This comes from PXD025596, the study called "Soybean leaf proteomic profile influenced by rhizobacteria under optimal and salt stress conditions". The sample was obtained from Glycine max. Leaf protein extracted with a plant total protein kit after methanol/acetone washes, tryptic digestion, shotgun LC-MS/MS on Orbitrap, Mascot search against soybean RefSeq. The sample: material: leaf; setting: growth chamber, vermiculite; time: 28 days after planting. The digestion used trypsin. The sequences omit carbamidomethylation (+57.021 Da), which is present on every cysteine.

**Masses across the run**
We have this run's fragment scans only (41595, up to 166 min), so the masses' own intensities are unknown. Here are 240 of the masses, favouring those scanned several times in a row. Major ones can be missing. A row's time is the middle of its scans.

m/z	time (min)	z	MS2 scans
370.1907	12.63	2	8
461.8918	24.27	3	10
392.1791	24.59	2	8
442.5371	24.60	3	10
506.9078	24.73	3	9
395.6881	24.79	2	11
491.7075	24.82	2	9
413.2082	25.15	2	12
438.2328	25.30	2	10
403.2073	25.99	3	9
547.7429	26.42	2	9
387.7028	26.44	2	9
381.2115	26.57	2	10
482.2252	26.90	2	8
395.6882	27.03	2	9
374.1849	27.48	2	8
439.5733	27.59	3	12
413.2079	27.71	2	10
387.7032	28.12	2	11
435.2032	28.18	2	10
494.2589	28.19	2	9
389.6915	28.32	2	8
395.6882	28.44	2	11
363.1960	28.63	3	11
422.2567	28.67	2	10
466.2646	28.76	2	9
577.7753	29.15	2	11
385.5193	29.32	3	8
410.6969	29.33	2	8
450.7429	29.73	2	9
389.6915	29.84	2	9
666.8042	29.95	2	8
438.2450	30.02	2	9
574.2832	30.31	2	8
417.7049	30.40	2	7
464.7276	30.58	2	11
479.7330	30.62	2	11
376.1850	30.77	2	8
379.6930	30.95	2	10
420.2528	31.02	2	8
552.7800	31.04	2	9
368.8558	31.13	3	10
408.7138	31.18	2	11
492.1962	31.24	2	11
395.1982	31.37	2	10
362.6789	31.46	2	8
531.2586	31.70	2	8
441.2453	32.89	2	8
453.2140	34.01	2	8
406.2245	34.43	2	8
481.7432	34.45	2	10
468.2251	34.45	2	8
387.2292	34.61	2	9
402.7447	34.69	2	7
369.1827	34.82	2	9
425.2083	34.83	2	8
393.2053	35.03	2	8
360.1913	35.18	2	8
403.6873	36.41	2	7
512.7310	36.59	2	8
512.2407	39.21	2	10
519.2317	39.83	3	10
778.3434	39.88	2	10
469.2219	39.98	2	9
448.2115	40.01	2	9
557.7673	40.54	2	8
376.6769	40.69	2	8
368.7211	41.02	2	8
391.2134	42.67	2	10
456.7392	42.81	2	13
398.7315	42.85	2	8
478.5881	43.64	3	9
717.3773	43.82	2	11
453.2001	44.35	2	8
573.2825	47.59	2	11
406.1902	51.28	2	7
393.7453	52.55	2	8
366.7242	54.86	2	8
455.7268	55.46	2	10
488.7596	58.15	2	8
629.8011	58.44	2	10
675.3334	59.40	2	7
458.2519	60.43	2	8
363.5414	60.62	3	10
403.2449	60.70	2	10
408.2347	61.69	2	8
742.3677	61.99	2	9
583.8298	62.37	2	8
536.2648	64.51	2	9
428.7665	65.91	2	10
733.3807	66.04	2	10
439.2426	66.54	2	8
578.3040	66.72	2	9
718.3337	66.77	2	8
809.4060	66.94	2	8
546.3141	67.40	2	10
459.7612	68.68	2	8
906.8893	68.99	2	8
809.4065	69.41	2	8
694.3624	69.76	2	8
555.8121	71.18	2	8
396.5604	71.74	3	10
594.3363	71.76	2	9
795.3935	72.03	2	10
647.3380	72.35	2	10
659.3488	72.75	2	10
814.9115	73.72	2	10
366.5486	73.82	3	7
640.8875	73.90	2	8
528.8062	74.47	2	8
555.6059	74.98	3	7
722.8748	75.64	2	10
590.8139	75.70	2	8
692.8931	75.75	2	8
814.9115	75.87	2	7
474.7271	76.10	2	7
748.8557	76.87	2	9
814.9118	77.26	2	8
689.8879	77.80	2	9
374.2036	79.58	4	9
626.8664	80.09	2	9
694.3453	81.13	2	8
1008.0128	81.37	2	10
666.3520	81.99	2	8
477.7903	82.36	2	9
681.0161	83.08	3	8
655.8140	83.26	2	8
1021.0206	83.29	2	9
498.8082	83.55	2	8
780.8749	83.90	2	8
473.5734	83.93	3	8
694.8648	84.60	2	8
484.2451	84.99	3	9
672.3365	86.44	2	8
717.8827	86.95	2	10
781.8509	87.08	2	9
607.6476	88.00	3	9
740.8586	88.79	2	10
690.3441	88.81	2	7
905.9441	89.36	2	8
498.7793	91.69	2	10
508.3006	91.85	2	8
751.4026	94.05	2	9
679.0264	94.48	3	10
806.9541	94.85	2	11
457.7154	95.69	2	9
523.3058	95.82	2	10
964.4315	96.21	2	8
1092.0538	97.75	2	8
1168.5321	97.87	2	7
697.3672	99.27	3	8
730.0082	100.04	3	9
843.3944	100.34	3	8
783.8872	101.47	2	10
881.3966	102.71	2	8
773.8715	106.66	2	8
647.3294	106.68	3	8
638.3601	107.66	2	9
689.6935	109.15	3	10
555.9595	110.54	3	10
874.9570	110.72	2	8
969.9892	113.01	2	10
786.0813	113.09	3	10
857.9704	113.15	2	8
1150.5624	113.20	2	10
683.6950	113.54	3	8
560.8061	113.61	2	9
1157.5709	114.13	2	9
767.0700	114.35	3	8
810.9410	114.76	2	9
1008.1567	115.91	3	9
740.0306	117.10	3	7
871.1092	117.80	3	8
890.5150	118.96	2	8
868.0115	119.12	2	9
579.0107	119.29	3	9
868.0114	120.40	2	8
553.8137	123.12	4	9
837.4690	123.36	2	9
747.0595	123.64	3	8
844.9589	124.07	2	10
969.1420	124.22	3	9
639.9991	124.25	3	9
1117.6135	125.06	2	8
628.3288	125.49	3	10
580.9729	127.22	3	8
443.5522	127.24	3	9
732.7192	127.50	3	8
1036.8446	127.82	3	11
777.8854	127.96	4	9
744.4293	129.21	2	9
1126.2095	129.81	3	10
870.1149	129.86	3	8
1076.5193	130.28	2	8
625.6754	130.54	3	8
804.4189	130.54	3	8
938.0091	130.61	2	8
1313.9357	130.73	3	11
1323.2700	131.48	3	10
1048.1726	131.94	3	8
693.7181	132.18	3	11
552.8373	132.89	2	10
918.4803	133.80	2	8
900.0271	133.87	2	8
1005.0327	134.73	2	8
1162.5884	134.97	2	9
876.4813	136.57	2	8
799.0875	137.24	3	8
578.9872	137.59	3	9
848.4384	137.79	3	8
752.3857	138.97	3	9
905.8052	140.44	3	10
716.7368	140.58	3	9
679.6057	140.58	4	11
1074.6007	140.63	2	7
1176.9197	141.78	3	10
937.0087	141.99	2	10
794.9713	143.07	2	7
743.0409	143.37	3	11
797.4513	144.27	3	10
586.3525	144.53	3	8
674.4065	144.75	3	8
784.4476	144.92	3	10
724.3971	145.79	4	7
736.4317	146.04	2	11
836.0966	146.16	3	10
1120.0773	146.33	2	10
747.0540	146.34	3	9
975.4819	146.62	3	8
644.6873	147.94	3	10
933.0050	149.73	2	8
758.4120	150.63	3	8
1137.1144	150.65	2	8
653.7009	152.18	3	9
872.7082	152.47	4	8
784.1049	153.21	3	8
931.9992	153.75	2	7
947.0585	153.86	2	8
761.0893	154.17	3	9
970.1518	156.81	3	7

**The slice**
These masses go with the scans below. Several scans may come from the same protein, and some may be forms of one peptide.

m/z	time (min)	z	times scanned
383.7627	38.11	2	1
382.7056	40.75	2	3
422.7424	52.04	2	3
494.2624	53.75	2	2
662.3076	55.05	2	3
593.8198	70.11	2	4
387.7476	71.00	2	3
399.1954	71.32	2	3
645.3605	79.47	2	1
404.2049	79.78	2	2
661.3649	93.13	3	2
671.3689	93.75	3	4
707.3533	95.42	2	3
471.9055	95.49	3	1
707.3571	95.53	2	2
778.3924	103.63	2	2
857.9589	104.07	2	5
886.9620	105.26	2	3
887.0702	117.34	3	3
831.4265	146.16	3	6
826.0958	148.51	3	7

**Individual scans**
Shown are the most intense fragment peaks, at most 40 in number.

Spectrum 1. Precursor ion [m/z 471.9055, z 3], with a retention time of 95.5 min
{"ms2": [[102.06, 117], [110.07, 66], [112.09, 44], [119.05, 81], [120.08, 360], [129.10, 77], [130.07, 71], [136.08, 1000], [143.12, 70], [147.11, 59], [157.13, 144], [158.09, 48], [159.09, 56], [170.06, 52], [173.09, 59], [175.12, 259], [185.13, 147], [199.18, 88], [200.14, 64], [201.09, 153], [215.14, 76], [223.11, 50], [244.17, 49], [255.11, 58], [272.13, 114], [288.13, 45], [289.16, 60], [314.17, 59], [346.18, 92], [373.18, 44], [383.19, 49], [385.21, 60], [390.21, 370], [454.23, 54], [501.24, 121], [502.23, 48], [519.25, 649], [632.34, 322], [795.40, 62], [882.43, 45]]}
Assigned peaks: 175.12 (y1 +R); 289.16 (y2 +N); 390.21 (y3 +T); 519.25 (y4 +E); 632.34 (y5 +L); 795.40 (y6 +Y); 882.43 (y7 +S); 185.13 (b2 +LA); 314.17 (b3 +E); 385.21 (b4 +A); 158.09 (y1-NH3); 373.18 (y3-NH3); 501.24 (y4-H2O); 502.23 (y4-NH3); 157.13 (a2); 173.09 (int AE-CO); 201.09 (int AE); 272.13 (int AEA); 102.06 (Imm-E); 112.09 (Imm-R-NH3); 120.08 (Imm-F); 136.08 (Imm-Y)
Candidate: LAEAFSYLETNR (firm)

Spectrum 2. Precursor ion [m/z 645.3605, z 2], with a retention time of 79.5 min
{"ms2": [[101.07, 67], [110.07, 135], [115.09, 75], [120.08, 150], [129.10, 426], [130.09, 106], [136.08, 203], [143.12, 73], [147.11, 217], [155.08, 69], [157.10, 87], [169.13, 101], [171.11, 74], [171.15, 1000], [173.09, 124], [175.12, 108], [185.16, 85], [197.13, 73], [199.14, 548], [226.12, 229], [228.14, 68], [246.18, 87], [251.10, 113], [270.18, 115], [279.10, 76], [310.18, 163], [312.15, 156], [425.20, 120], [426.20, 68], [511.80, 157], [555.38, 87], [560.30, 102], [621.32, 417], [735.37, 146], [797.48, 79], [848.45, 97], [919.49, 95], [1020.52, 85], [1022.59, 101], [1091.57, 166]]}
Assigned peaks: 147.11 (y1 +K); 310.18 (y2 +Y); 425.20 (y3 +D); 621.32 (y5 +PV); 735.37 (y6 +N); 848.45 (y7 +L); 919.49 (y8 +A); 1091.57 (y10 +AT); 199.14 (b2 +VV); 270.18 (b3 +A); 129.10 (y1-H2O); 130.09 (y1-NH3); 171.15 (a2); 143.12 (int VA-CO); 155.08 (int AT-H2O); 169.13 (int PV-CO); 171.11 (int VA); 173.09 (int AT); 197.13 (int PV); 228.14 (int LN); 251.10 (int DY-CO); 279.10 (int DY); 312.15 (int PVD); 426.20 (int NPVD); 136.08 (Imm-Y)
Candidate: VVATALNPVDYK (firm)

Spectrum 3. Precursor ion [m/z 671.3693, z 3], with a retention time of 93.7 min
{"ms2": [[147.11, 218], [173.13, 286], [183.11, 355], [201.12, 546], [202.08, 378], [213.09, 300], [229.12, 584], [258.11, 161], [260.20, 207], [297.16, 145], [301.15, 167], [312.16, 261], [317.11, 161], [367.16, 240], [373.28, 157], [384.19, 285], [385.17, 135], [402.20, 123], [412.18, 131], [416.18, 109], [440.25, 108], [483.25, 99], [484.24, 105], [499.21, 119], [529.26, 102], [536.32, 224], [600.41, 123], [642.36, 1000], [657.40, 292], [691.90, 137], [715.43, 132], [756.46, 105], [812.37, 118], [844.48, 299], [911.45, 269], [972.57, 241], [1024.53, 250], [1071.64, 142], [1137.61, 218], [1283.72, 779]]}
Assigned peaks: 147.11 (y1 +K); 260.20 (y2 +I); 373.28 (y3 +L); 600.41 (y5 +QV); 715.43 (y6 +D); 844.48 (y7 +E); 972.57 (y8 +K); 1071.64 (y9 +V); 536.32 (y9++); 1283.72 (y11 +PD); 642.36 (y11++); 691.90 (y12++ +V); 229.12 (b2 +LD); 529.26 (b5 +SNV); 412.18 (b4-H2O); 201.12 (a2); 202.08 (int SN); 213.09 (int PD); 301.15 (int SNV); 312.16 (int VPD); 317.11 (int DSN); 402.20 (int SNVT); 416.18 (int DSNV); 440.25 (int PDVK)
Candidate: LDSNVTVPDVKEDQVLIK (firm)

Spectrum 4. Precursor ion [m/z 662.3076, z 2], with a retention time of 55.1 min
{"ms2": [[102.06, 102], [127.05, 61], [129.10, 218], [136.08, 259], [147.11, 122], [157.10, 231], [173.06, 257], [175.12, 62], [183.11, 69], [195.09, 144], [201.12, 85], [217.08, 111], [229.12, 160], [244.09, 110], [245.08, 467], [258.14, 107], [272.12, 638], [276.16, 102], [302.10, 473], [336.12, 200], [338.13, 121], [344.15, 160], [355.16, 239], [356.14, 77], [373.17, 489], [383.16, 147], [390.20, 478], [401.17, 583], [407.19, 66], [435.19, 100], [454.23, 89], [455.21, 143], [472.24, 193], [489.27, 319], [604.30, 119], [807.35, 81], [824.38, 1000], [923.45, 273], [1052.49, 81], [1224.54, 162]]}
Assigned peaks: 147.11 (y1 +K); 276.16 (y2 +E); 390.20 (y3 +N); 489.27 (y4 +V); 604.30 (y5 +D); 824.38 (y7 +YG); 923.45 (y8 +V); 1052.49 (y9 +E); 1224.54 (y11 +GD); 157.10 (b2 +VG); 272.12 (b3 +D); 401.17 (b4 +E); 258.14 (y2-H2O); 373.17 (y3-NH3); 472.24 (y4-NH3); 807.35 (y7-NH3); 383.16 (b4-H2O); 129.10 (a2); 173.06 (int GD); 201.12 (int EV-CO); 217.08 (int DE-CO); 229.12 (int EV); 244.09 (int NE); 245.08 (int DE); 302.10 (int GDE); 336.12 (int YGD); 344.15 (int DEV); 435.19 (int VYGD); 102.06 (Imm-E); 136.08 (Imm-Y)
Candidate: VGDEVYGDVNEK (firm)

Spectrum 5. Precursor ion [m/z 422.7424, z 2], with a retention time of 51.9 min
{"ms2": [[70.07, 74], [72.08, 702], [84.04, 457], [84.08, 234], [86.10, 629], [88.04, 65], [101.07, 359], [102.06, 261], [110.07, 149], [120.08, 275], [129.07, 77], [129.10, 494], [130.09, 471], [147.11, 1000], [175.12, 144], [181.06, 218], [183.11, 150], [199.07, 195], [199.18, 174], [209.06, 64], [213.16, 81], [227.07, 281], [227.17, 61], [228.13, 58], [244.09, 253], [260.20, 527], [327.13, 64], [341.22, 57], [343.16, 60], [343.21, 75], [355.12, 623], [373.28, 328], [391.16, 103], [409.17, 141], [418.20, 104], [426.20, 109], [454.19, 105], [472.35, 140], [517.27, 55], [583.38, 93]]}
Relative to scan 3, the neutral mass is about 1167.62 Da lighter. Shared peaks include that scan's y1, y2 and y3.
Assigned peaks: 147.11 (y1 +K); 260.20 (y2 +I); 373.28 (y3 +L); 472.35 (y4 +V); 129.10 (y1-H2O); 130.09 (y1-NH3); 583.38 (y5-NH3); 227.07 (b2-H2O); 355.12 (b3-H2O); 454.19 (b4-H2O); 102.06 (a1); 199.18 (int LI-CO); 213.16 (int VL); 227.17 (int LI); 228.13 (int QV); 244.09 (int DQ); 341.22 (int QVL); 343.16 (int DQV); 72.08 (Imm-V); 84.04 (Imm-E-H2O); 84.08 (Imm-K-NH3); 86.10 (Imm-L/I); 88.04 (Imm-D); 101.07 (Imm-Q)
Candidate: EDQVLIK (fair)

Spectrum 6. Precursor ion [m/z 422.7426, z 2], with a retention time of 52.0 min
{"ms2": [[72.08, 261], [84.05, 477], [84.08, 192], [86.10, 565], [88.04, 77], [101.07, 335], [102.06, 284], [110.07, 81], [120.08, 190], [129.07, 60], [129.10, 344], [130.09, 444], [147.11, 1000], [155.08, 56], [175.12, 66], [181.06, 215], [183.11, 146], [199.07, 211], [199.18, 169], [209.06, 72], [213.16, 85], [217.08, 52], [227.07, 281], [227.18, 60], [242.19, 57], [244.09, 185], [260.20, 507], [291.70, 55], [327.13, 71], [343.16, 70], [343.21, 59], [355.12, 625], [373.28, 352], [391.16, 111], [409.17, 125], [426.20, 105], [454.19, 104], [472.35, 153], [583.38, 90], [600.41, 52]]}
Relative to scan 3, this peptide measures about 1167.62 Da lighter. Recurring here: that scan's y1, y2, y3 and y5.
Assigned peaks: 147.11 (y1 +K); 260.20 (y2 +I); 373.28 (y3 +L); 472.35 (y4 +V); 600.41 (y5 +Q); 129.10 (y1-H2O); 130.09 (y1-NH3); 242.19 (y2-H2O); 583.38 (y5-NH3); 227.07 (b2-H2O); 355.12 (b3-H2O); 454.19 (b4-H2O); 102.06 (a1); 217.08 (a2); 199.18 (int LI-CO); 213.16 (int VL); 227.18 (int LI); 244.09 (int DQ); 343.16 (int DQV); 72.08 (Imm-V); 84.05 (Imm-E-H2O); 84.08 (Imm-K-NH3); 86.10 (Imm-L/I); 88.04 (Imm-D); 101.07 (Imm-Q)
Candidate: EDQVLIK (good)

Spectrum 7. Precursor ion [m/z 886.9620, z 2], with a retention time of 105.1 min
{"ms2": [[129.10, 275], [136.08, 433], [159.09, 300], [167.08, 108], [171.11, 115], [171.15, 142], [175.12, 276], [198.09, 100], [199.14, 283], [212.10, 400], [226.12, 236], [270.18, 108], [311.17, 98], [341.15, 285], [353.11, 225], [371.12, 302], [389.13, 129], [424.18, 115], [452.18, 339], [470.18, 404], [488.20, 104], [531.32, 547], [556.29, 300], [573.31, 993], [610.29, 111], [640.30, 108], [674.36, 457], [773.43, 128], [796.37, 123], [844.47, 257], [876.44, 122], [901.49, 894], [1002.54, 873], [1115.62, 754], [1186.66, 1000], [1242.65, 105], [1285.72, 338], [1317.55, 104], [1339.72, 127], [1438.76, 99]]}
Assigned peaks: 175.12 (y1 +R); 573.31 (y5); 674.36 (y6 +T); 773.43 (y7 +V); 844.47 (y8 +A); 901.49 (y9 +G); 1002.54 (y10 +T); 1115.62 (y11 +L); 1186.66 (y12 +A); 1285.72 (y13 +V); 389.13 (b4); 488.20 (b5 +V); 556.29 (y5-NH3); 371.12 (b4-H2O); 470.18 (b5-H2O); 640.30 (b7-H2O); 171.11 (int VA); 171.15 (int VV-CO); 199.14 (int VV); 270.18 (int VVA)
Candidate: EDGSVVALTGAVTPPGFR (firm)

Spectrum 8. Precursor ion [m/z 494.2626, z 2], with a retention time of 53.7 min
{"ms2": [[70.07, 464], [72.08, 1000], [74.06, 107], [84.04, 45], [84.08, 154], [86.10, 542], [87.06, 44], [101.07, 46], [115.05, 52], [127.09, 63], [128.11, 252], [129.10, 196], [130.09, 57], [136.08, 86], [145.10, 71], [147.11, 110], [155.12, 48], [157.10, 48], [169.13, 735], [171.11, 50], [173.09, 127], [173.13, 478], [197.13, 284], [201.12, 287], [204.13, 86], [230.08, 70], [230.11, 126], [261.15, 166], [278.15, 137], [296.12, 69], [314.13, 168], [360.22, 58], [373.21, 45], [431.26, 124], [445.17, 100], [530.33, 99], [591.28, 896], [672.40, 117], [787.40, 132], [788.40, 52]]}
Assigned peaks: 147.11 (y1 +K); 278.15 (y2 +M); 591.28 (y5 +PSE); 787.40 (y7 +PV); 201.12 (b2 +VT); 129.10 (y1-H2O); 130.09 (y1-NH3); 173.13 (a2); 169.13 (int PV-CO); 197.13 (int PV); 296.12 (int PSE-H2O); 314.13 (int PSE); 445.17 (int PSEM); 70.07 (Imm-P); 72.08 (Imm-V); 74.06 (Imm-T); 84.04 (Imm-E-H2O); 84.08 (Imm-K-NH3)
Candidate: VTPVPSEMK (firm)

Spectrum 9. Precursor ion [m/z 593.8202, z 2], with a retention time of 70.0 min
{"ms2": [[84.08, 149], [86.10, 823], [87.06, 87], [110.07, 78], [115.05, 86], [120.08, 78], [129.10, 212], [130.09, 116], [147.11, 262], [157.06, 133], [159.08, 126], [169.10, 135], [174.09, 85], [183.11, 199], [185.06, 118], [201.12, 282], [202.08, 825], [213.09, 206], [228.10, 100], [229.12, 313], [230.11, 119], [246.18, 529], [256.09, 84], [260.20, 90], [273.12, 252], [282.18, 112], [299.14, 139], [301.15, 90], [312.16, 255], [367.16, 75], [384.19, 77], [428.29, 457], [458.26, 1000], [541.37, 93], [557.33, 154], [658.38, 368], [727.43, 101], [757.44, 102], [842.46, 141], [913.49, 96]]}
Compared with scan 3, this peptide measures about 825.46 Da lighter. The peaks in common include that scan's b2 and y1. Moved by the same mass: scan 3's y9 to 246.18 (y2 here), y11 to 458.26 (y4 here).
Assigned peaks: 147.11 (y1 +K); 246.18 (y2 +V); 458.26 (y4 +PD); 557.33 (y5 +V); 658.38 (y6 +T); 757.44 (y7 +V); 229.12 (b2 +LD); 129.10 (y1-H2O); 130.09 (y1-NH3); 201.12 (a2); 213.09 (int PD); 301.15 (int SNV); 312.16 (int VPD); 84.08 (Imm-K-NH3); 86.10 (Imm-L/I); 87.06 (Imm-N)
Candidate: LDSNVTVPDVK (firm)
Probable second peptide in the scan: SNAADGELPALK/2 at m/z 593.31, with 202.08 (b2); 260.20 (y2); 273.12 (b3); 428.29 (y4); 541.37 (y5); 727.43 (y7); 842.46 (y8)

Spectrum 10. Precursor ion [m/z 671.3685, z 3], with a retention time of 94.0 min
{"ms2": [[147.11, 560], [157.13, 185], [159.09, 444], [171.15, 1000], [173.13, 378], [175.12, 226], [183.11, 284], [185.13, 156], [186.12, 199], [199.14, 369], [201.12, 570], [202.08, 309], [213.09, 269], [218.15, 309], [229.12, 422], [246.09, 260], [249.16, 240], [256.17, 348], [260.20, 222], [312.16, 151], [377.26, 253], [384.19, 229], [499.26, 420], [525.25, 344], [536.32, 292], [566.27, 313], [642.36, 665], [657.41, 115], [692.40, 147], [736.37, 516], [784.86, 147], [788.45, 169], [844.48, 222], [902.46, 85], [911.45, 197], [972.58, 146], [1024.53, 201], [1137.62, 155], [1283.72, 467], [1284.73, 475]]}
Same precursor as scan 3 and at about the same time. The peaks in common include that scan's b2, y1, y2, y7, y8, y9++, y11 and y11++.
Assigned peaks: 147.11 (y1 +K); 260.20 (y2 +I); 844.48 (y7); 972.58 (y8 +K); 536.32 (y9++ +V); 1283.72 (y11 +PD); 642.36 (y11++); 229.12 (b2 +LD); 201.12 (a2); 312.16 (int VPD); 1284.73 (y11 M+1)
Candidate: LDSNVTVPDVKEDQVLIK (good)

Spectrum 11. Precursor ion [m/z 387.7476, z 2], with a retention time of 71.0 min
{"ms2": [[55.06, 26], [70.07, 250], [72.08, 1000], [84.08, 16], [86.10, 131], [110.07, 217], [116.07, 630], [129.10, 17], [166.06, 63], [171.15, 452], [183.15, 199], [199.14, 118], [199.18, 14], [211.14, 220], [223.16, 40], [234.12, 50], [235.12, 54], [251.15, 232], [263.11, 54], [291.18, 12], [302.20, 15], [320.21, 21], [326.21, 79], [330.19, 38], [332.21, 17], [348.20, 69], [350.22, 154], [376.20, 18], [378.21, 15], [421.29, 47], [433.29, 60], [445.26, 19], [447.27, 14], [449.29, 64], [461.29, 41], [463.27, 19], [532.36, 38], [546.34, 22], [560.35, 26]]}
Assigned peaks: 116.07 (y1 +P); 326.21 (y3 +PI); 463.27 (y4 +H); 199.14 (b2 +VV); 449.29 (b4 +IH); 546.34 (b5 +P); 211.14 (y2-H2O); 445.26 (y4-H2O); 171.15 (a2); 421.29 (a4); 223.16 (int IH-CO); 235.12 (int HP); 251.15 (int IH); 348.20 (int IHP); 350.22 (int VIH); 447.27 (int VIHP); 461.29 (int IHPI); 70.07 (Imm-P); 72.08 (Imm-V); 86.10 (Imm-L/I); 110.07 (Imm-H)
Candidate: VVIHPIP (good); else VVLHPIP (speculative)

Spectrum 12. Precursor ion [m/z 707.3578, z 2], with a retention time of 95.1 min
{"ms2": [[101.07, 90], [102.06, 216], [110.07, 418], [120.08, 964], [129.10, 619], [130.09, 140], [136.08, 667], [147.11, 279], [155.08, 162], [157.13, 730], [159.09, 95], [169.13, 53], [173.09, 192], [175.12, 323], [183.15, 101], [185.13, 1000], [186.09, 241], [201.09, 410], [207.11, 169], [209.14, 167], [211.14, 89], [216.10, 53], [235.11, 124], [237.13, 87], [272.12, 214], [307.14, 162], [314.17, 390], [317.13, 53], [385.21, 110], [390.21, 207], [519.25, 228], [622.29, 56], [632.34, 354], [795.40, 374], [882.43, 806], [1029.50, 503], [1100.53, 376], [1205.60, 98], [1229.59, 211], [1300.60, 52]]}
The same neutral mass as scan 1, in a different charge state and at about the same time. Shared peaks include that scan's b3, b4, y1, y3, y4, y5, y6 and y7.
Assigned peaks: 175.12 (y1 +R); 390.21 (y3 +TN); 519.25 (y4 +E); 632.34 (y5 +L); 795.40 (y6 +Y); 882.43 (y7 +S); 1029.50 (y8 +F); 1100.53 (y9 +A); 1229.59 (y10 +E); 185.13 (b2 +LA); 314.17 (b3 +E); 385.21 (b4 +A); 157.13 (a2); 173.09 (int AE-CO); 201.09 (int AE); 207.11 (int FS-CO); 216.10 (int TN); 235.11 (int FS); 272.12 (int AEA); 102.06 (Imm-E); 120.08 (Imm-F); 136.08 (Imm-Y)
Candidate: LAEAFSYLETNR (good)

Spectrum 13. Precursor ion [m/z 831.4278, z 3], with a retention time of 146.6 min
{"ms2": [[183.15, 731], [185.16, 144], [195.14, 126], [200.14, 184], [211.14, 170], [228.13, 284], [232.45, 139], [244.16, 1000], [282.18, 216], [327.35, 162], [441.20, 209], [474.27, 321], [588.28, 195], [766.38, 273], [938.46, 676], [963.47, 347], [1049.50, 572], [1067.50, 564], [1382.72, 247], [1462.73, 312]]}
Assigned peaks: 474.27 (y4); 766.38 (y6 +YE); 938.46 (y8 +TA); 1067.50 (y9 +E); 228.13 (b2 +NL); 1049.50 (y9-H2O); 200.14 (a2); 183.15 (int LP-CO); 211.14 (int LP); 282.18 (int PLA)
Candidate: NLDFAQAASLPLAIETAYEGLER (tentative)

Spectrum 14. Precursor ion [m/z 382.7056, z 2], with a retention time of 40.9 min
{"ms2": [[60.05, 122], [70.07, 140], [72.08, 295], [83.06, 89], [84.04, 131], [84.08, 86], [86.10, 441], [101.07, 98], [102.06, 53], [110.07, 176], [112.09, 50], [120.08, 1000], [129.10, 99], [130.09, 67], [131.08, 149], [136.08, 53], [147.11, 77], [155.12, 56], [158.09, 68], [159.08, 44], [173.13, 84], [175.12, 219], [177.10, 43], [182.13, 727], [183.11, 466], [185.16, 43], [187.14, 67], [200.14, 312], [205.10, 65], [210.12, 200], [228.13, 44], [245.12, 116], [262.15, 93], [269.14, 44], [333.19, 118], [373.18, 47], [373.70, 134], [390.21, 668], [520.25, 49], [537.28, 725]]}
Assigned peaks: 175.12 (y1 +R); 262.15 (y2 +S); 333.19 (y3 +A); 390.21 (y4 +G); 537.28 (y5 +F); 269.14 (y5++); 228.13 (b2 +QV); 158.09 (y1-NH3); 245.12 (y2-NH3); 373.18 (y4-NH3); 520.25 (y5-NH3); 210.12 (b2-H2O); 101.07 (a1); 200.14 (a2); 373.70 (precursor-H2O++); 131.08 (int AS-CO); 159.08 (int AS); 177.10 (int FG-CO); 205.10 (int FG); 60.05 (Imm-S); 72.08 (Imm-V); 84.04 (Imm-Q-NH3); 112.09 (Imm-R-NH3); 120.08 (Imm-F)
Candidate: QVFGASR (firm)

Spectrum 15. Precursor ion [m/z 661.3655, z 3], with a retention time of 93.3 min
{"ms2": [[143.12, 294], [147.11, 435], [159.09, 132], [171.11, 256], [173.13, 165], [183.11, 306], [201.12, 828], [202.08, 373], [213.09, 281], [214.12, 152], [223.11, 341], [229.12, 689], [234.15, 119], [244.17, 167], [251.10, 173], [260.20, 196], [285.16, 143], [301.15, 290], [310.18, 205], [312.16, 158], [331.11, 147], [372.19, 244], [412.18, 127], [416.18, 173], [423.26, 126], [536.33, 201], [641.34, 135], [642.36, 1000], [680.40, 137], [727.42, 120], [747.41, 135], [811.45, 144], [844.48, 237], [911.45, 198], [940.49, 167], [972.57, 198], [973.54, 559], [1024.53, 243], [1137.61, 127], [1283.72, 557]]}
Assigned peaks: 147.11 (y1 +K); 260.20 (y2 +I); 844.48 (y7); 972.57 (y8 +K); 536.33 (y9++ +V); 1283.72 (y11 +PD); 642.36 (y11++); 727.42 (y13++ +AV); 229.12 (b2 +LD); 911.45 (b9); 412.18 (b4-H2O); 201.12 (a2); 143.12 (int VA-CO); 171.11 (int VA); 202.08 (int SN); 213.09 (int PD); 214.12 (int NV); 285.16 (int NVA); 301.15 (int SNV); 312.16 (int VPD); 372.19 (int SNVA); 416.18 (int DSNV)
Candidate: LDSNVAVPDVKEDQVLIK (good)

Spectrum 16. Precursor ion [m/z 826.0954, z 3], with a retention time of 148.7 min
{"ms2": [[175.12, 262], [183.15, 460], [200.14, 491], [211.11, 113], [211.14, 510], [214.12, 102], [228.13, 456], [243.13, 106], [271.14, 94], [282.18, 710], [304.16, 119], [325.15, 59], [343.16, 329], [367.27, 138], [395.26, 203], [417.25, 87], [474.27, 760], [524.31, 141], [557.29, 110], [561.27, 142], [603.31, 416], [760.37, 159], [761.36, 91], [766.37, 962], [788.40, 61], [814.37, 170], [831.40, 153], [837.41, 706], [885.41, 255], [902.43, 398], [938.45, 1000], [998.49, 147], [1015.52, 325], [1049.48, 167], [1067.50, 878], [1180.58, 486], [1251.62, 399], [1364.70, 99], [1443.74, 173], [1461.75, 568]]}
Assigned peaks: 175.12 (y1 +R); 304.16 (y2 +E); 417.25 (y3 +L); 474.27 (y4 +G); 603.31 (y5 +E); 766.37 (y6 +Y); 837.41 (y7 +A); 938.45 (y8 +T); 1067.50 (y9 +E); 1180.58 (y10 +I); 1251.62 (y11 +A); 1364.70 (y12 +L); 1461.75 (y13 +P); 228.13 (b2 +NL); 343.16 (b3 +D); 760.37 (b7); 831.40 (b8 +A); 902.43 (b9 +A); 1015.52 (b10 +L); 1443.74 (y13-H2O); 211.11 (b2-NH3); 325.15 (b3-H2O); 814.37 (b8-NH3); 885.41 (b9-NH3); 998.49 (b10-NH3); 200.14 (a2); 183.15 (int LP-CO); 211.14 (int LP); 214.12 (int AAA); 243.13 (int IE); 271.14 (int AQA); 282.18 (int ALP); 395.26 (int ALPL); 524.31 (int PLAIE)
Candidate: NLDFAQAAALPLAIETAYEGLER (firm)

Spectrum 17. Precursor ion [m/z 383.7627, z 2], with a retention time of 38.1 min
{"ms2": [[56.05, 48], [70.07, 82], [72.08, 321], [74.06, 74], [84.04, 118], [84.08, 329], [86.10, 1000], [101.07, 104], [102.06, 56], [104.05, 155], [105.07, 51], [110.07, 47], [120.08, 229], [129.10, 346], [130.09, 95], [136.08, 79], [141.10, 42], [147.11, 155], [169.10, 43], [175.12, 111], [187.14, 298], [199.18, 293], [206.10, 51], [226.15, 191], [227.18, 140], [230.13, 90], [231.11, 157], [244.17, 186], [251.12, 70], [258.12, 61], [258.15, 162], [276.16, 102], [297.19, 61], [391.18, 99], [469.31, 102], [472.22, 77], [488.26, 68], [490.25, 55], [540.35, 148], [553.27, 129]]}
Assigned peaks: 147.11 (y1 +K); 244.17 (y2 +P); 469.31 (y4 +PK); 540.35 (y5 +A); 227.18 (b2 +LL); 129.10 (y1-H2O); 130.09 (y1-NH3); 226.15 (y2-H2O); 199.18 (a2); 297.19 (int APK); 70.07 (Imm-P); 84.08 (Imm-K-NH3); 86.10 (Imm-L/I)
Candidate: LLAPKPK (good)

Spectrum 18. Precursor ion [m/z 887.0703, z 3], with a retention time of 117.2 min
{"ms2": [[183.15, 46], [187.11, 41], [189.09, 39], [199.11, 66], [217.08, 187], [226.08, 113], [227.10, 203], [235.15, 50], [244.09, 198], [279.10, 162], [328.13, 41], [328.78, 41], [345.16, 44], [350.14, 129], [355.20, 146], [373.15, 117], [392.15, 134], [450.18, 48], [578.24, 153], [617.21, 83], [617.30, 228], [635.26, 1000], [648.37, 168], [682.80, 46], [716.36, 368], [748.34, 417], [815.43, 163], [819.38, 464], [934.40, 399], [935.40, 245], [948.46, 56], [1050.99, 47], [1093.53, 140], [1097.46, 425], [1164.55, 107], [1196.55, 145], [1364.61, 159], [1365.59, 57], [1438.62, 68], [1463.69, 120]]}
Assigned peaks: 450.18 (y3 +CDR); 578.24 (y4 +Q); 635.26 (y5 +G); 748.34 (y6 +I); 819.38 (y7 +A); 934.40 (y8 +D); 1097.46 (y9 +Y); 1196.55 (y10 +V); 244.09 (b2 +EN); 1364.61 (b11); 682.80 (b11++); 1463.69 (b12 +V); 217.08 (y3-NH3++); 226.08 (b2-H2O); 373.15 (b3-H2O); 617.21 (b5-H2O); 199.11 (int PE-CO); 227.10 (int PE); 279.10 (int YD); 350.14 (int YDA); 355.20 (int PEK); 392.15 (int FED); 716.36 (int PEKFDV)
Candidate: ENFEDLPEKFDVVYDAIGQCDR (good)

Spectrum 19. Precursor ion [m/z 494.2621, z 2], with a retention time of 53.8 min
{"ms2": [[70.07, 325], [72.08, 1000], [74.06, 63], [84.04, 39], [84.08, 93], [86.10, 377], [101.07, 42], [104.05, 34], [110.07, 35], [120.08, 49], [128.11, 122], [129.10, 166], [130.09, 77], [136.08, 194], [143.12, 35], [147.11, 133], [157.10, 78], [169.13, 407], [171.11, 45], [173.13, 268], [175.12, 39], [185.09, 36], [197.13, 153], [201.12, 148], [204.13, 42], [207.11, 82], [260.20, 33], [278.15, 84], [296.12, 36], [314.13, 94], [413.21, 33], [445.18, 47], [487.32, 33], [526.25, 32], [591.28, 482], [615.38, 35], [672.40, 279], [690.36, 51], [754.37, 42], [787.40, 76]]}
Same precursor as scan 8 and at about the same time. The peaks in common include that scan's b2, y1, y2, y5 and y7.
Assigned peaks: 147.11 (y1 +K); 278.15 (y2 +M); 591.28 (y5 +PSE); 787.40 (y7 +PV); 201.12 (b2 +VT); 129.10 (y1-H2O); 130.09 (y1-NH3); 173.13 (a2); 157.10 (int PS-CO); 169.13 (int PV-CO); 185.09 (int PS); 197.13 (int PV); 314.13 (int PSE); 445.18 (int PSEM); 70.07 (Imm-P); 72.08 (Imm-V); 74.06 (Imm-T); 84.04 (Imm-E-H2O); 84.08 (Imm-K-NH3); 104.05 (Imm-M)
Candidate: VTPVPSEMK (firm)

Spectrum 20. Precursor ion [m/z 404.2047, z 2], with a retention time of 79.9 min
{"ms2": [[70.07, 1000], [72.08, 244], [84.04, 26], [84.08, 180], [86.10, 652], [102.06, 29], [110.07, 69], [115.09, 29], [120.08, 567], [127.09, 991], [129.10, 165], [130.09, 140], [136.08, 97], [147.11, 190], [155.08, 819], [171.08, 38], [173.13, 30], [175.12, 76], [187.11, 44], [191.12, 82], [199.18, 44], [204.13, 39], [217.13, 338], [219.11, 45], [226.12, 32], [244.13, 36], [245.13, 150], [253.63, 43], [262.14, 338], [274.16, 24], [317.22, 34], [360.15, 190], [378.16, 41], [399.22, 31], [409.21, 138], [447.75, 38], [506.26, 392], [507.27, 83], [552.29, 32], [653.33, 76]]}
Assigned peaks: 147.11 (y1 +K); 262.14 (y2 +D); 409.21 (y3 +F); 506.26 (y4 +P); 253.63 (y4++); 653.33 (y5 +F); 155.08 (b2 +GP); 129.10 (y1-H2O); 130.09 (y1-NH3); 244.13 (y2-H2O); 127.09 (a2); 274.16 (a3); 217.13 (int PF-CO); 245.13 (int PF); 360.15 (int PFD); 70.07 (Imm-P); 84.08 (Imm-K-NH3); 120.08 (Imm-F)
Candidate: GPFPFDK (good)

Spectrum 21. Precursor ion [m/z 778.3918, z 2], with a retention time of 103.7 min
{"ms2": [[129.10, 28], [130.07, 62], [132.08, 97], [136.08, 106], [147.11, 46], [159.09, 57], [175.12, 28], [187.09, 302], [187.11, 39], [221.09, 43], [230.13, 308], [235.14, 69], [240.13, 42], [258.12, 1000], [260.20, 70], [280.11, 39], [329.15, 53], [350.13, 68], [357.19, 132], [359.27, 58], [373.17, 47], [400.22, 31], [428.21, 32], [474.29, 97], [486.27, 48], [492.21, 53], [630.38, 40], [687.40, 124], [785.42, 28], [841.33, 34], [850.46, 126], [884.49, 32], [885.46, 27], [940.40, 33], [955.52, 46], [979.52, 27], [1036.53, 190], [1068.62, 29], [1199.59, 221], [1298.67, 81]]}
Assigned peaks: 147.11 (y1 +K); 260.20 (y2 +L); 359.27 (y3 +V); 474.29 (y4 +D); 630.38 (y6 +GV); 687.40 (y7 +G); 850.46 (y8 +Y); 979.52 (y9 +E); 1036.53 (y10 +G); 1199.59 (y11 +Y); 1298.67 (y12 +V); 258.12 (b2 +AW); 357.19 (b3 +V); 129.10 (y1-H2O); 230.13 (a2); 221.09 (int YG); 329.15 (int GGVD); 350.13 (int YGE); 136.08 (Imm-Y); 159.09 (Imm-W)
Candidate: AWVYGEYGGVDVLK (firm)

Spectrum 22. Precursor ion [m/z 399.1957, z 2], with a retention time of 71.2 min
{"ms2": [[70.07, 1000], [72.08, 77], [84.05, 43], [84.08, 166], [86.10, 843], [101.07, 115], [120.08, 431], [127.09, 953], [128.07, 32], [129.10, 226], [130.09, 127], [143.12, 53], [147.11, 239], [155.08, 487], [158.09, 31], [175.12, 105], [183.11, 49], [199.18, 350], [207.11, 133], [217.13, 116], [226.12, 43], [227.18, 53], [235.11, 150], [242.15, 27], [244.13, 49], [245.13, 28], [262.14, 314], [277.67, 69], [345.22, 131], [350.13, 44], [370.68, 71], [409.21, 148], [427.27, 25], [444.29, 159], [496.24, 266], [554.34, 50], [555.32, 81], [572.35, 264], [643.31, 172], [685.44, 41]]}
Assigned peaks: 147.11 (y1 +K); 262.14 (y2 +D); 409.21 (y3 +F); 496.24 (y4 +S); 643.31 (y5 +F); 370.68 (y6++ +P); 155.08 (b2 +GP); 129.10 (y1-H2O); 130.09 (y1-NH3); 244.13 (y2-H2O); 127.09 (a2); 207.11 (int FS-CO); 217.13 (int PF-CO); 235.11 (int FS); 245.13 (int PF); 350.13 (int SFD); 70.07 (Imm-P); 84.08 (Imm-K-NH3); 120.08 (Imm-F)
Candidate: GPFSFDK (firm)

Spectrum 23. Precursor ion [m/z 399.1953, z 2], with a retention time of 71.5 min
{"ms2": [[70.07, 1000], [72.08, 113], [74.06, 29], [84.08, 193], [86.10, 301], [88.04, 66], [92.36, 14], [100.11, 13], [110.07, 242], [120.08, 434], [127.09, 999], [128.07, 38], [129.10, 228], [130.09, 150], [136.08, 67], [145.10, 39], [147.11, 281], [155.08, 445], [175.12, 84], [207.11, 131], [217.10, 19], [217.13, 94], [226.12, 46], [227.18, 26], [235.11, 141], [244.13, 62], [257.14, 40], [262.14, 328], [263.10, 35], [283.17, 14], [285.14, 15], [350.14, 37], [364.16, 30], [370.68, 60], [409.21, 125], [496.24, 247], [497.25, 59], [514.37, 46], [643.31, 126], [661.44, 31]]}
Same precursor as scan 22 and at about the same time. Recurring here: scan 22's b2, y1, y2, y3, y4, y5 and y6++.
Assigned peaks: 147.11 (y1 +K); 262.14 (y2 +D); 409.21 (y3 +F); 496.24 (y4 +S); 643.31 (y5 +F); 370.68 (y6++ +P); 155.08 (b2 +GP); 129.10 (y1-H2O); 130.09 (y1-NH3); 244.13 (y2-H2O); 127.09 (a2); 207.11 (int FS-CO); 217.10 (int FS-H2O); 235.11 (int FS); 263.10 (int FD); 350.14 (int SFD); 70.07 (Imm-P); 84.08 (Imm-K-NH3); 88.04 (Imm-D); 120.08 (Imm-F)
Candidate: GPFSFDK (firm)

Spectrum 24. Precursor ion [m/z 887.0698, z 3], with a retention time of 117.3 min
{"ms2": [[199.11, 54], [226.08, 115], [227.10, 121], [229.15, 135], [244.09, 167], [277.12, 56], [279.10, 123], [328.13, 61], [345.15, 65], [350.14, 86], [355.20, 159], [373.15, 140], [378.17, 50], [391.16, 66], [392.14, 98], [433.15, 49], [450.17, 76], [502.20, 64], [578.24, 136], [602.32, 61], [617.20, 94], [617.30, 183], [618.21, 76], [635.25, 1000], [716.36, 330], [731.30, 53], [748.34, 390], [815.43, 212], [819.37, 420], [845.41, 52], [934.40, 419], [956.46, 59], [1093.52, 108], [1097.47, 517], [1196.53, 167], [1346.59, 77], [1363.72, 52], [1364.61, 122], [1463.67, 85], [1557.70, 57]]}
The same precursor as scan 18 and at about the same time. The peaks in common include scan 18's y3, y4, y5, y6, y7, y8, y9 and y10.
Assigned peaks: 450.17 (y3 +CDR); 578.24 (y4 +Q); 635.25 (y5 +G); 748.34 (y6 +I); 819.37 (y7 +A); 934.40 (y8 +D); 1097.47 (y9 +Y); 1196.53 (y10 +V); 1557.70 (y13 +FDV); 956.46 (y16++ +PEK); 244.09 (b2 +EN); 391.16 (b3 +F); 1364.61 (b11); 1463.67 (b12 +V); 433.15 (y3-NH3); 226.08 (b2-H2O); 373.15 (b3-H2O); 502.20 (b4-H2O); 1346.59 (b11-H2O); 199.11 (int PE-CO); 227.10 (int PE); 277.12 (int FE); 279.10 (int YD); 350.14 (int YDA); 355.20 (int PEK); 378.17 (int VYD); 392.14 (int FED); 716.36 (int PEKFDV)
Candidate: ENFEDLPEKFDVVYDAIGQCDR (firm)

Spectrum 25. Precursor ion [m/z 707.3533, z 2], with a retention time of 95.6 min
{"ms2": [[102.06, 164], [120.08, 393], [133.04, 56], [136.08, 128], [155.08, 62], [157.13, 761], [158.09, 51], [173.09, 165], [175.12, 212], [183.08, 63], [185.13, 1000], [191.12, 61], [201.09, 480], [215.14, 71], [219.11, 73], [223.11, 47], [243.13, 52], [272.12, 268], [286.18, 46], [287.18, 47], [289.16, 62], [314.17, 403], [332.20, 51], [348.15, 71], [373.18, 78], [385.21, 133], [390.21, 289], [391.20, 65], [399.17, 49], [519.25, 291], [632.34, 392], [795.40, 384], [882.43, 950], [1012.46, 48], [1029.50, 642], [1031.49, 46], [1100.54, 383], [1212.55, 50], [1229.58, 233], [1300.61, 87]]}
Same neutral mass as scan 1, at another charge and at about the same time. Recurring here: that scan's b4, y1, y2, y3, y4, y5, y6 and y7.
Assigned peaks: 175.12 (y1 +R); 289.16 (y2 +N); 390.21 (y3 +T); 519.25 (y4 +E); 632.34 (y5 +L); 795.40 (y6 +Y); 882.43 (y7 +S); 1029.50 (y8 +F); 1100.54 (y9 +A); 1229.58 (y10 +E); 1300.61 (y11 +A); 185.13 (b2 +LA); 314.17 (b3 +E); 385.21 (b4 +A); 158.09 (y1-NH3); 373.18 (y3-NH3); 1212.55 (y10-NH3); 157.13 (a2); 286.18 (a3); 173.09 (int AE-CO); 183.08 (int AE-H2O); 191.12 (int AF-CO); 201.09 (int AE); 215.14 (int LE-CO); 219.11 (int AF); 243.13 (int LE); 272.12 (int AEA); 348.15 (int EAF); 102.06 (Imm-E); 120.08 (Imm-F); 136.08 (Imm-Y)
Candidate: LAEAFSYLETNR (firm)

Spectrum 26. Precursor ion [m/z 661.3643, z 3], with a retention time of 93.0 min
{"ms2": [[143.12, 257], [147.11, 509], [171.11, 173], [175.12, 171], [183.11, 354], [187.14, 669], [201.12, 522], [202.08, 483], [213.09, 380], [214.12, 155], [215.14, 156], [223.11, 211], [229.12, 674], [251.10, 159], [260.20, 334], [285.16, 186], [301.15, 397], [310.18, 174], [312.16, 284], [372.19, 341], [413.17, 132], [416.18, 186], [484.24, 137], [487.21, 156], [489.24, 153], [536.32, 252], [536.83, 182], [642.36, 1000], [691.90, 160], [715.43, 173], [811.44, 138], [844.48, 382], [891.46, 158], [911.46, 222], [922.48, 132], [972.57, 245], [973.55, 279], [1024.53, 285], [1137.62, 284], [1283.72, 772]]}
Same precursor as scan 15 and at about the same time. Recurring here: that scan's b9, y1, y2, y7, y8, y9++, y11 and y11++.
Assigned peaks: 147.11 (y1 +K); 260.20 (y2 +I); 187.14 (y3++ +L); 844.48 (y7); 972.57 (y8 +K); 536.32 (y9++ +V); 1283.72 (y11 +PD); 642.36 (y11++); 691.90 (y12++ +V); 229.12 (b2 +LD); 911.46 (b9); 413.17 (b4-NH3); 201.12 (a2); 143.12 (int VA-CO); 171.11 (int VA); 202.08 (int SN); 213.09 (int PD); 214.12 (int NV); 285.16 (int NVA); 301.15 (int SNV); 312.16 (int VPD); 372.19 (int SNVA); 416.18 (int DSNV)
Candidate: LDSNVAVPDVKEDQVLIK (firm)

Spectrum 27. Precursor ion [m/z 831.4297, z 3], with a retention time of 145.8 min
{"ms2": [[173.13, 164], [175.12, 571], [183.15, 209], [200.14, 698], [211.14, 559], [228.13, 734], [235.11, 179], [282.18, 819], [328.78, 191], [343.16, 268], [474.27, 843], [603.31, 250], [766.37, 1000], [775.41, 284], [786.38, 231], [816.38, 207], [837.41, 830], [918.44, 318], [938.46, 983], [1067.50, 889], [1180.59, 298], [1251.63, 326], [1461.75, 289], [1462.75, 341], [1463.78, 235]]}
Assigned peaks: 175.12 (y1 +R); 474.27 (y4 +GLE); 603.31 (y5 +E); 766.37 (y6 +Y); 837.41 (y7 +A); 938.46 (y8 +T); 1067.50 (y9 +E); 1180.59 (y10 +I); 1251.63 (y11 +A); 1461.75 (y13 +PL); 228.13 (b2 +NL); 343.16 (b3 +D); 918.44 (b9); 200.14 (a2); 183.15 (int LP-CO); 211.14 (int LP); 235.11 (int AY); 282.18 (int PLA); 1462.75 (y13 M+1)
Candidate: NLDFAQAASLPLAIETAYEGLER (firm)

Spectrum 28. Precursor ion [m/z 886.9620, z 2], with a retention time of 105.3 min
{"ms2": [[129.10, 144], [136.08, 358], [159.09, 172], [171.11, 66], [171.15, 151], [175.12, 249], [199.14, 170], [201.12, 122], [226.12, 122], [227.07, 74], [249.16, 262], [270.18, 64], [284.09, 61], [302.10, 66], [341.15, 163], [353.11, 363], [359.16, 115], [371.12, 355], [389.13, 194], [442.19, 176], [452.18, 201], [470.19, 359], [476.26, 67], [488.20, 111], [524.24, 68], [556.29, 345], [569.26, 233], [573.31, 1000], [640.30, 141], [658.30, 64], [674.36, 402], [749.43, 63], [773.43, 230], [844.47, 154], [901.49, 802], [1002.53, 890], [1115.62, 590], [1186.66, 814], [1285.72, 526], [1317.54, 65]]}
Same precursor as scan 7 and at about the same time. The peaks in common include scan 7's y6, y7, y8, y9, y10, y11, y12 and y13.
Assigned peaks: 175.12 (y1 +R); 476.26 (y4 +PGF); 573.31 (y5 +P); 674.36 (y6 +T); 773.43 (y7 +V); 844.47 (y8 +A); 901.49 (y9 +G); 1002.53 (y10 +T); 1115.62 (y11 +L); 1186.66 (y12 +A); 1285.72 (y13 +V); 302.10 (b3 +EDG); 389.13 (b4 +S); 488.20 (b5 +V); 658.30 (b7 +VA); 556.29 (y5-NH3); 227.07 (b2-H2O); 284.09 (b3-H2O); 371.12 (b4-H2O); 470.19 (b5-H2O); 569.26 (b6-H2O); 171.11 (int VA); 171.15 (int VV-CO); 199.14 (int VV); 201.12 (int VT); 270.18 (int VVA); 359.16 (int DGSV)
Candidate: EDGSVVALTGAVTPPGFR (firm)

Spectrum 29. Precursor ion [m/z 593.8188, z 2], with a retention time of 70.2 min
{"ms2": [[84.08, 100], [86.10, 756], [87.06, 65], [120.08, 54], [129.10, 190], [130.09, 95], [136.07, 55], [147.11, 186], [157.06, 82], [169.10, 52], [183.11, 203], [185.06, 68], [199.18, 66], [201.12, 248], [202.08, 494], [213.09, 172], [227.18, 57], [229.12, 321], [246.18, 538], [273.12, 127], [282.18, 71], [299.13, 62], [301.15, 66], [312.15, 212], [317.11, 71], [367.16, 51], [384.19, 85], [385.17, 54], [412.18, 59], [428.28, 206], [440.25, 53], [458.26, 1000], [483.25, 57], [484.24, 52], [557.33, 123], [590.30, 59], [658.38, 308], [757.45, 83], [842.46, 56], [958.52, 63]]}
Same precursor as scan 9 and at about the same time. Recurring here: scan 9's b2, y1, y2, y4, y5, y6 and y7.
Assigned peaks: 147.11 (y1 +K); 246.18 (y2 +V); 458.26 (y4 +PD); 557.33 (y5 +V); 658.38 (y6 +T); 757.45 (y7 +V); 958.52 (y9 +SN); 229.12 (b2 +LD); 129.10 (y1-H2O); 130.09 (y1-NH3); 440.25 (y4-H2O); 412.18 (b4-H2O); 201.12 (a2); 202.08 (int SN); 213.09 (int PD); 301.15 (int SNV); 312.15 (int VPD); 317.11 (int DSN); 84.08 (Imm-K-NH3); 86.10 (Imm-L/I); 87.06 (Imm-N)
Candidate: LDSNVTVPDVK (firm)

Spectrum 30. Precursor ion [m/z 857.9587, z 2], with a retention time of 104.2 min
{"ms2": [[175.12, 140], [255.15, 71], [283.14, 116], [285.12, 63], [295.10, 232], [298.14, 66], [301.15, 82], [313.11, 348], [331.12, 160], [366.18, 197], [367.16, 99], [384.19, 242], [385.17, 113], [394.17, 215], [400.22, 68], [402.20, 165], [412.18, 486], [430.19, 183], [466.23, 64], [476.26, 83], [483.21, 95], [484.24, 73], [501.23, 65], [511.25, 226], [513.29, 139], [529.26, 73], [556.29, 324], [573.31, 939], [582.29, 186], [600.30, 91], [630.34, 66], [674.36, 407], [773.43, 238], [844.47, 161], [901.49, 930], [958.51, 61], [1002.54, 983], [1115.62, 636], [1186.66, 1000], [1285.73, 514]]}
Assigned peaks: 175.12 (y1 +R); 476.26 (y4 +PGF); 573.31 (y5 +P); 674.36 (y6 +T); 773.43 (y7 +V); 844.47 (y8 +A); 901.49 (y9 +G); 1002.54 (y10 +T); 1115.62 (y11 +L); 1186.66 (y12 +A); 1285.73 (y13 +V); 331.12 (b4); 430.19 (b5 +V); 529.26 (b6 +V); 600.30 (b7 +A); 556.29 (y5-NH3); 313.11 (b4-H2O); 412.18 (b5-H2O); 511.25 (b6-H2O); 582.29 (b7-H2O); 402.20 (a5); 301.15 (int GGSV)
Candidate: EGGSVVALTGAVTPPGFR (firm)

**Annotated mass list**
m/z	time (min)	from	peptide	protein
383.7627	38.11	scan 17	LLAPKPK	Enoyl reductase (ER) domain-containing protein (I1KXG0)
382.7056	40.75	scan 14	QVFGASR	a variant or close relative of Enoyl reductase (ER) domain-containing protein (I1KXG0)
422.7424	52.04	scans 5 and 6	EDQVLIK	Enoyl reductase (ER) domain-containing protein (I1KXG0)
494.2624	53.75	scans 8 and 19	VTPVPSEMK	Enoyl reductase (ER) domain-containing protein (I1KXG0)
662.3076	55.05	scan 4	VGDEVYGDVNEK	Enoyl reductase (ER) domain-containing protein (I1KXG0)
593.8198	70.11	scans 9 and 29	LDSNVTVPDVK	a variant or close relative of Enoyl reductase (ER) domain-containing protein (I1KXG0)
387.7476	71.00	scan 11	VVIHPIP	Enoyl reductase (ER) domain-containing protein (I1KXG0)
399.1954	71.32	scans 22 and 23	GPFSFDK	a variant or close relative of Enoyl reductase (ER) domain-containing protein (I1KXG0)
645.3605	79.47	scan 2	VVATALNPVDYK	a variant or close relative of Enoyl reductase (ER) domain-containing protein (I1KXG0)
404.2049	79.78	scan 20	GPFPFDK	Enoyl reductase (ER) domain-containing protein (I1KXG0)
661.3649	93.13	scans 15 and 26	LDSNVAVPDVKEDQVLIK	Enoyl reductase (ER) domain-containing protein (I1KXG0)
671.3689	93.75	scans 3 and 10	LDSNVTVPDVKEDQVLIK	a variant or close relative of Enoyl reductase (ER) domain-containing protein (I1KXG0)
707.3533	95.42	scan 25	LAEAFSYLETNR	Enoyl reductase (ER) domain-containing protein (I1KXG0)
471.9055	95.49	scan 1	LAEAFSYLETNR	Enoyl reductase (ER) domain-containing protein (I1KXG0)
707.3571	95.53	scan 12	LAEAFSYLETNR	Enoyl reductase (ER) domain-containing protein (I1KXG0)
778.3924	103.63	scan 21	AWVYGEYGGVDVLK	Enoyl reductase (ER) domain-containing protein (I1KXG0)
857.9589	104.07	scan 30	EGGSVVALTGAVTPPGFR	a variant or close relative of Enoyl reductase (ER) domain-containing protein (I1KXG0)
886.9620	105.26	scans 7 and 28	EDGSVVALTGAVTPPGFR	Enoyl reductase (ER) domain-containing protein (I1KXG0)
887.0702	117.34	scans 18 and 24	ENFEDLPEKFDVVYDAIGQCDR	Enoyl reductase (ER) domain-containing protein (I1KXG0)
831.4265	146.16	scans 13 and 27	NLDFAQAASLPLAIETAYEGLER	Enoyl reductase (ER) domain-containing protein (I1KXG0)
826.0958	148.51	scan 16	NLDFAQAAALPLAIETAYEGLER	a variant or close relative of Enoyl reductase (ER) domain-containing protein (I1KXG0)

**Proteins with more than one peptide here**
- Scans 1, 2, 3, 4, 6, 7, 8, 9, 10, 11, 12, 14, 15, 16, 17, 18, 19, 20, 21, 22, 23, 24, 25, 26, 27, 28, 29 and 30: 19 peptides of Enoyl reductase (ER) domain-containing protein (LOC100810816, I1KXG0) or of its close relatives. Scans 5 and 13 may belong here too.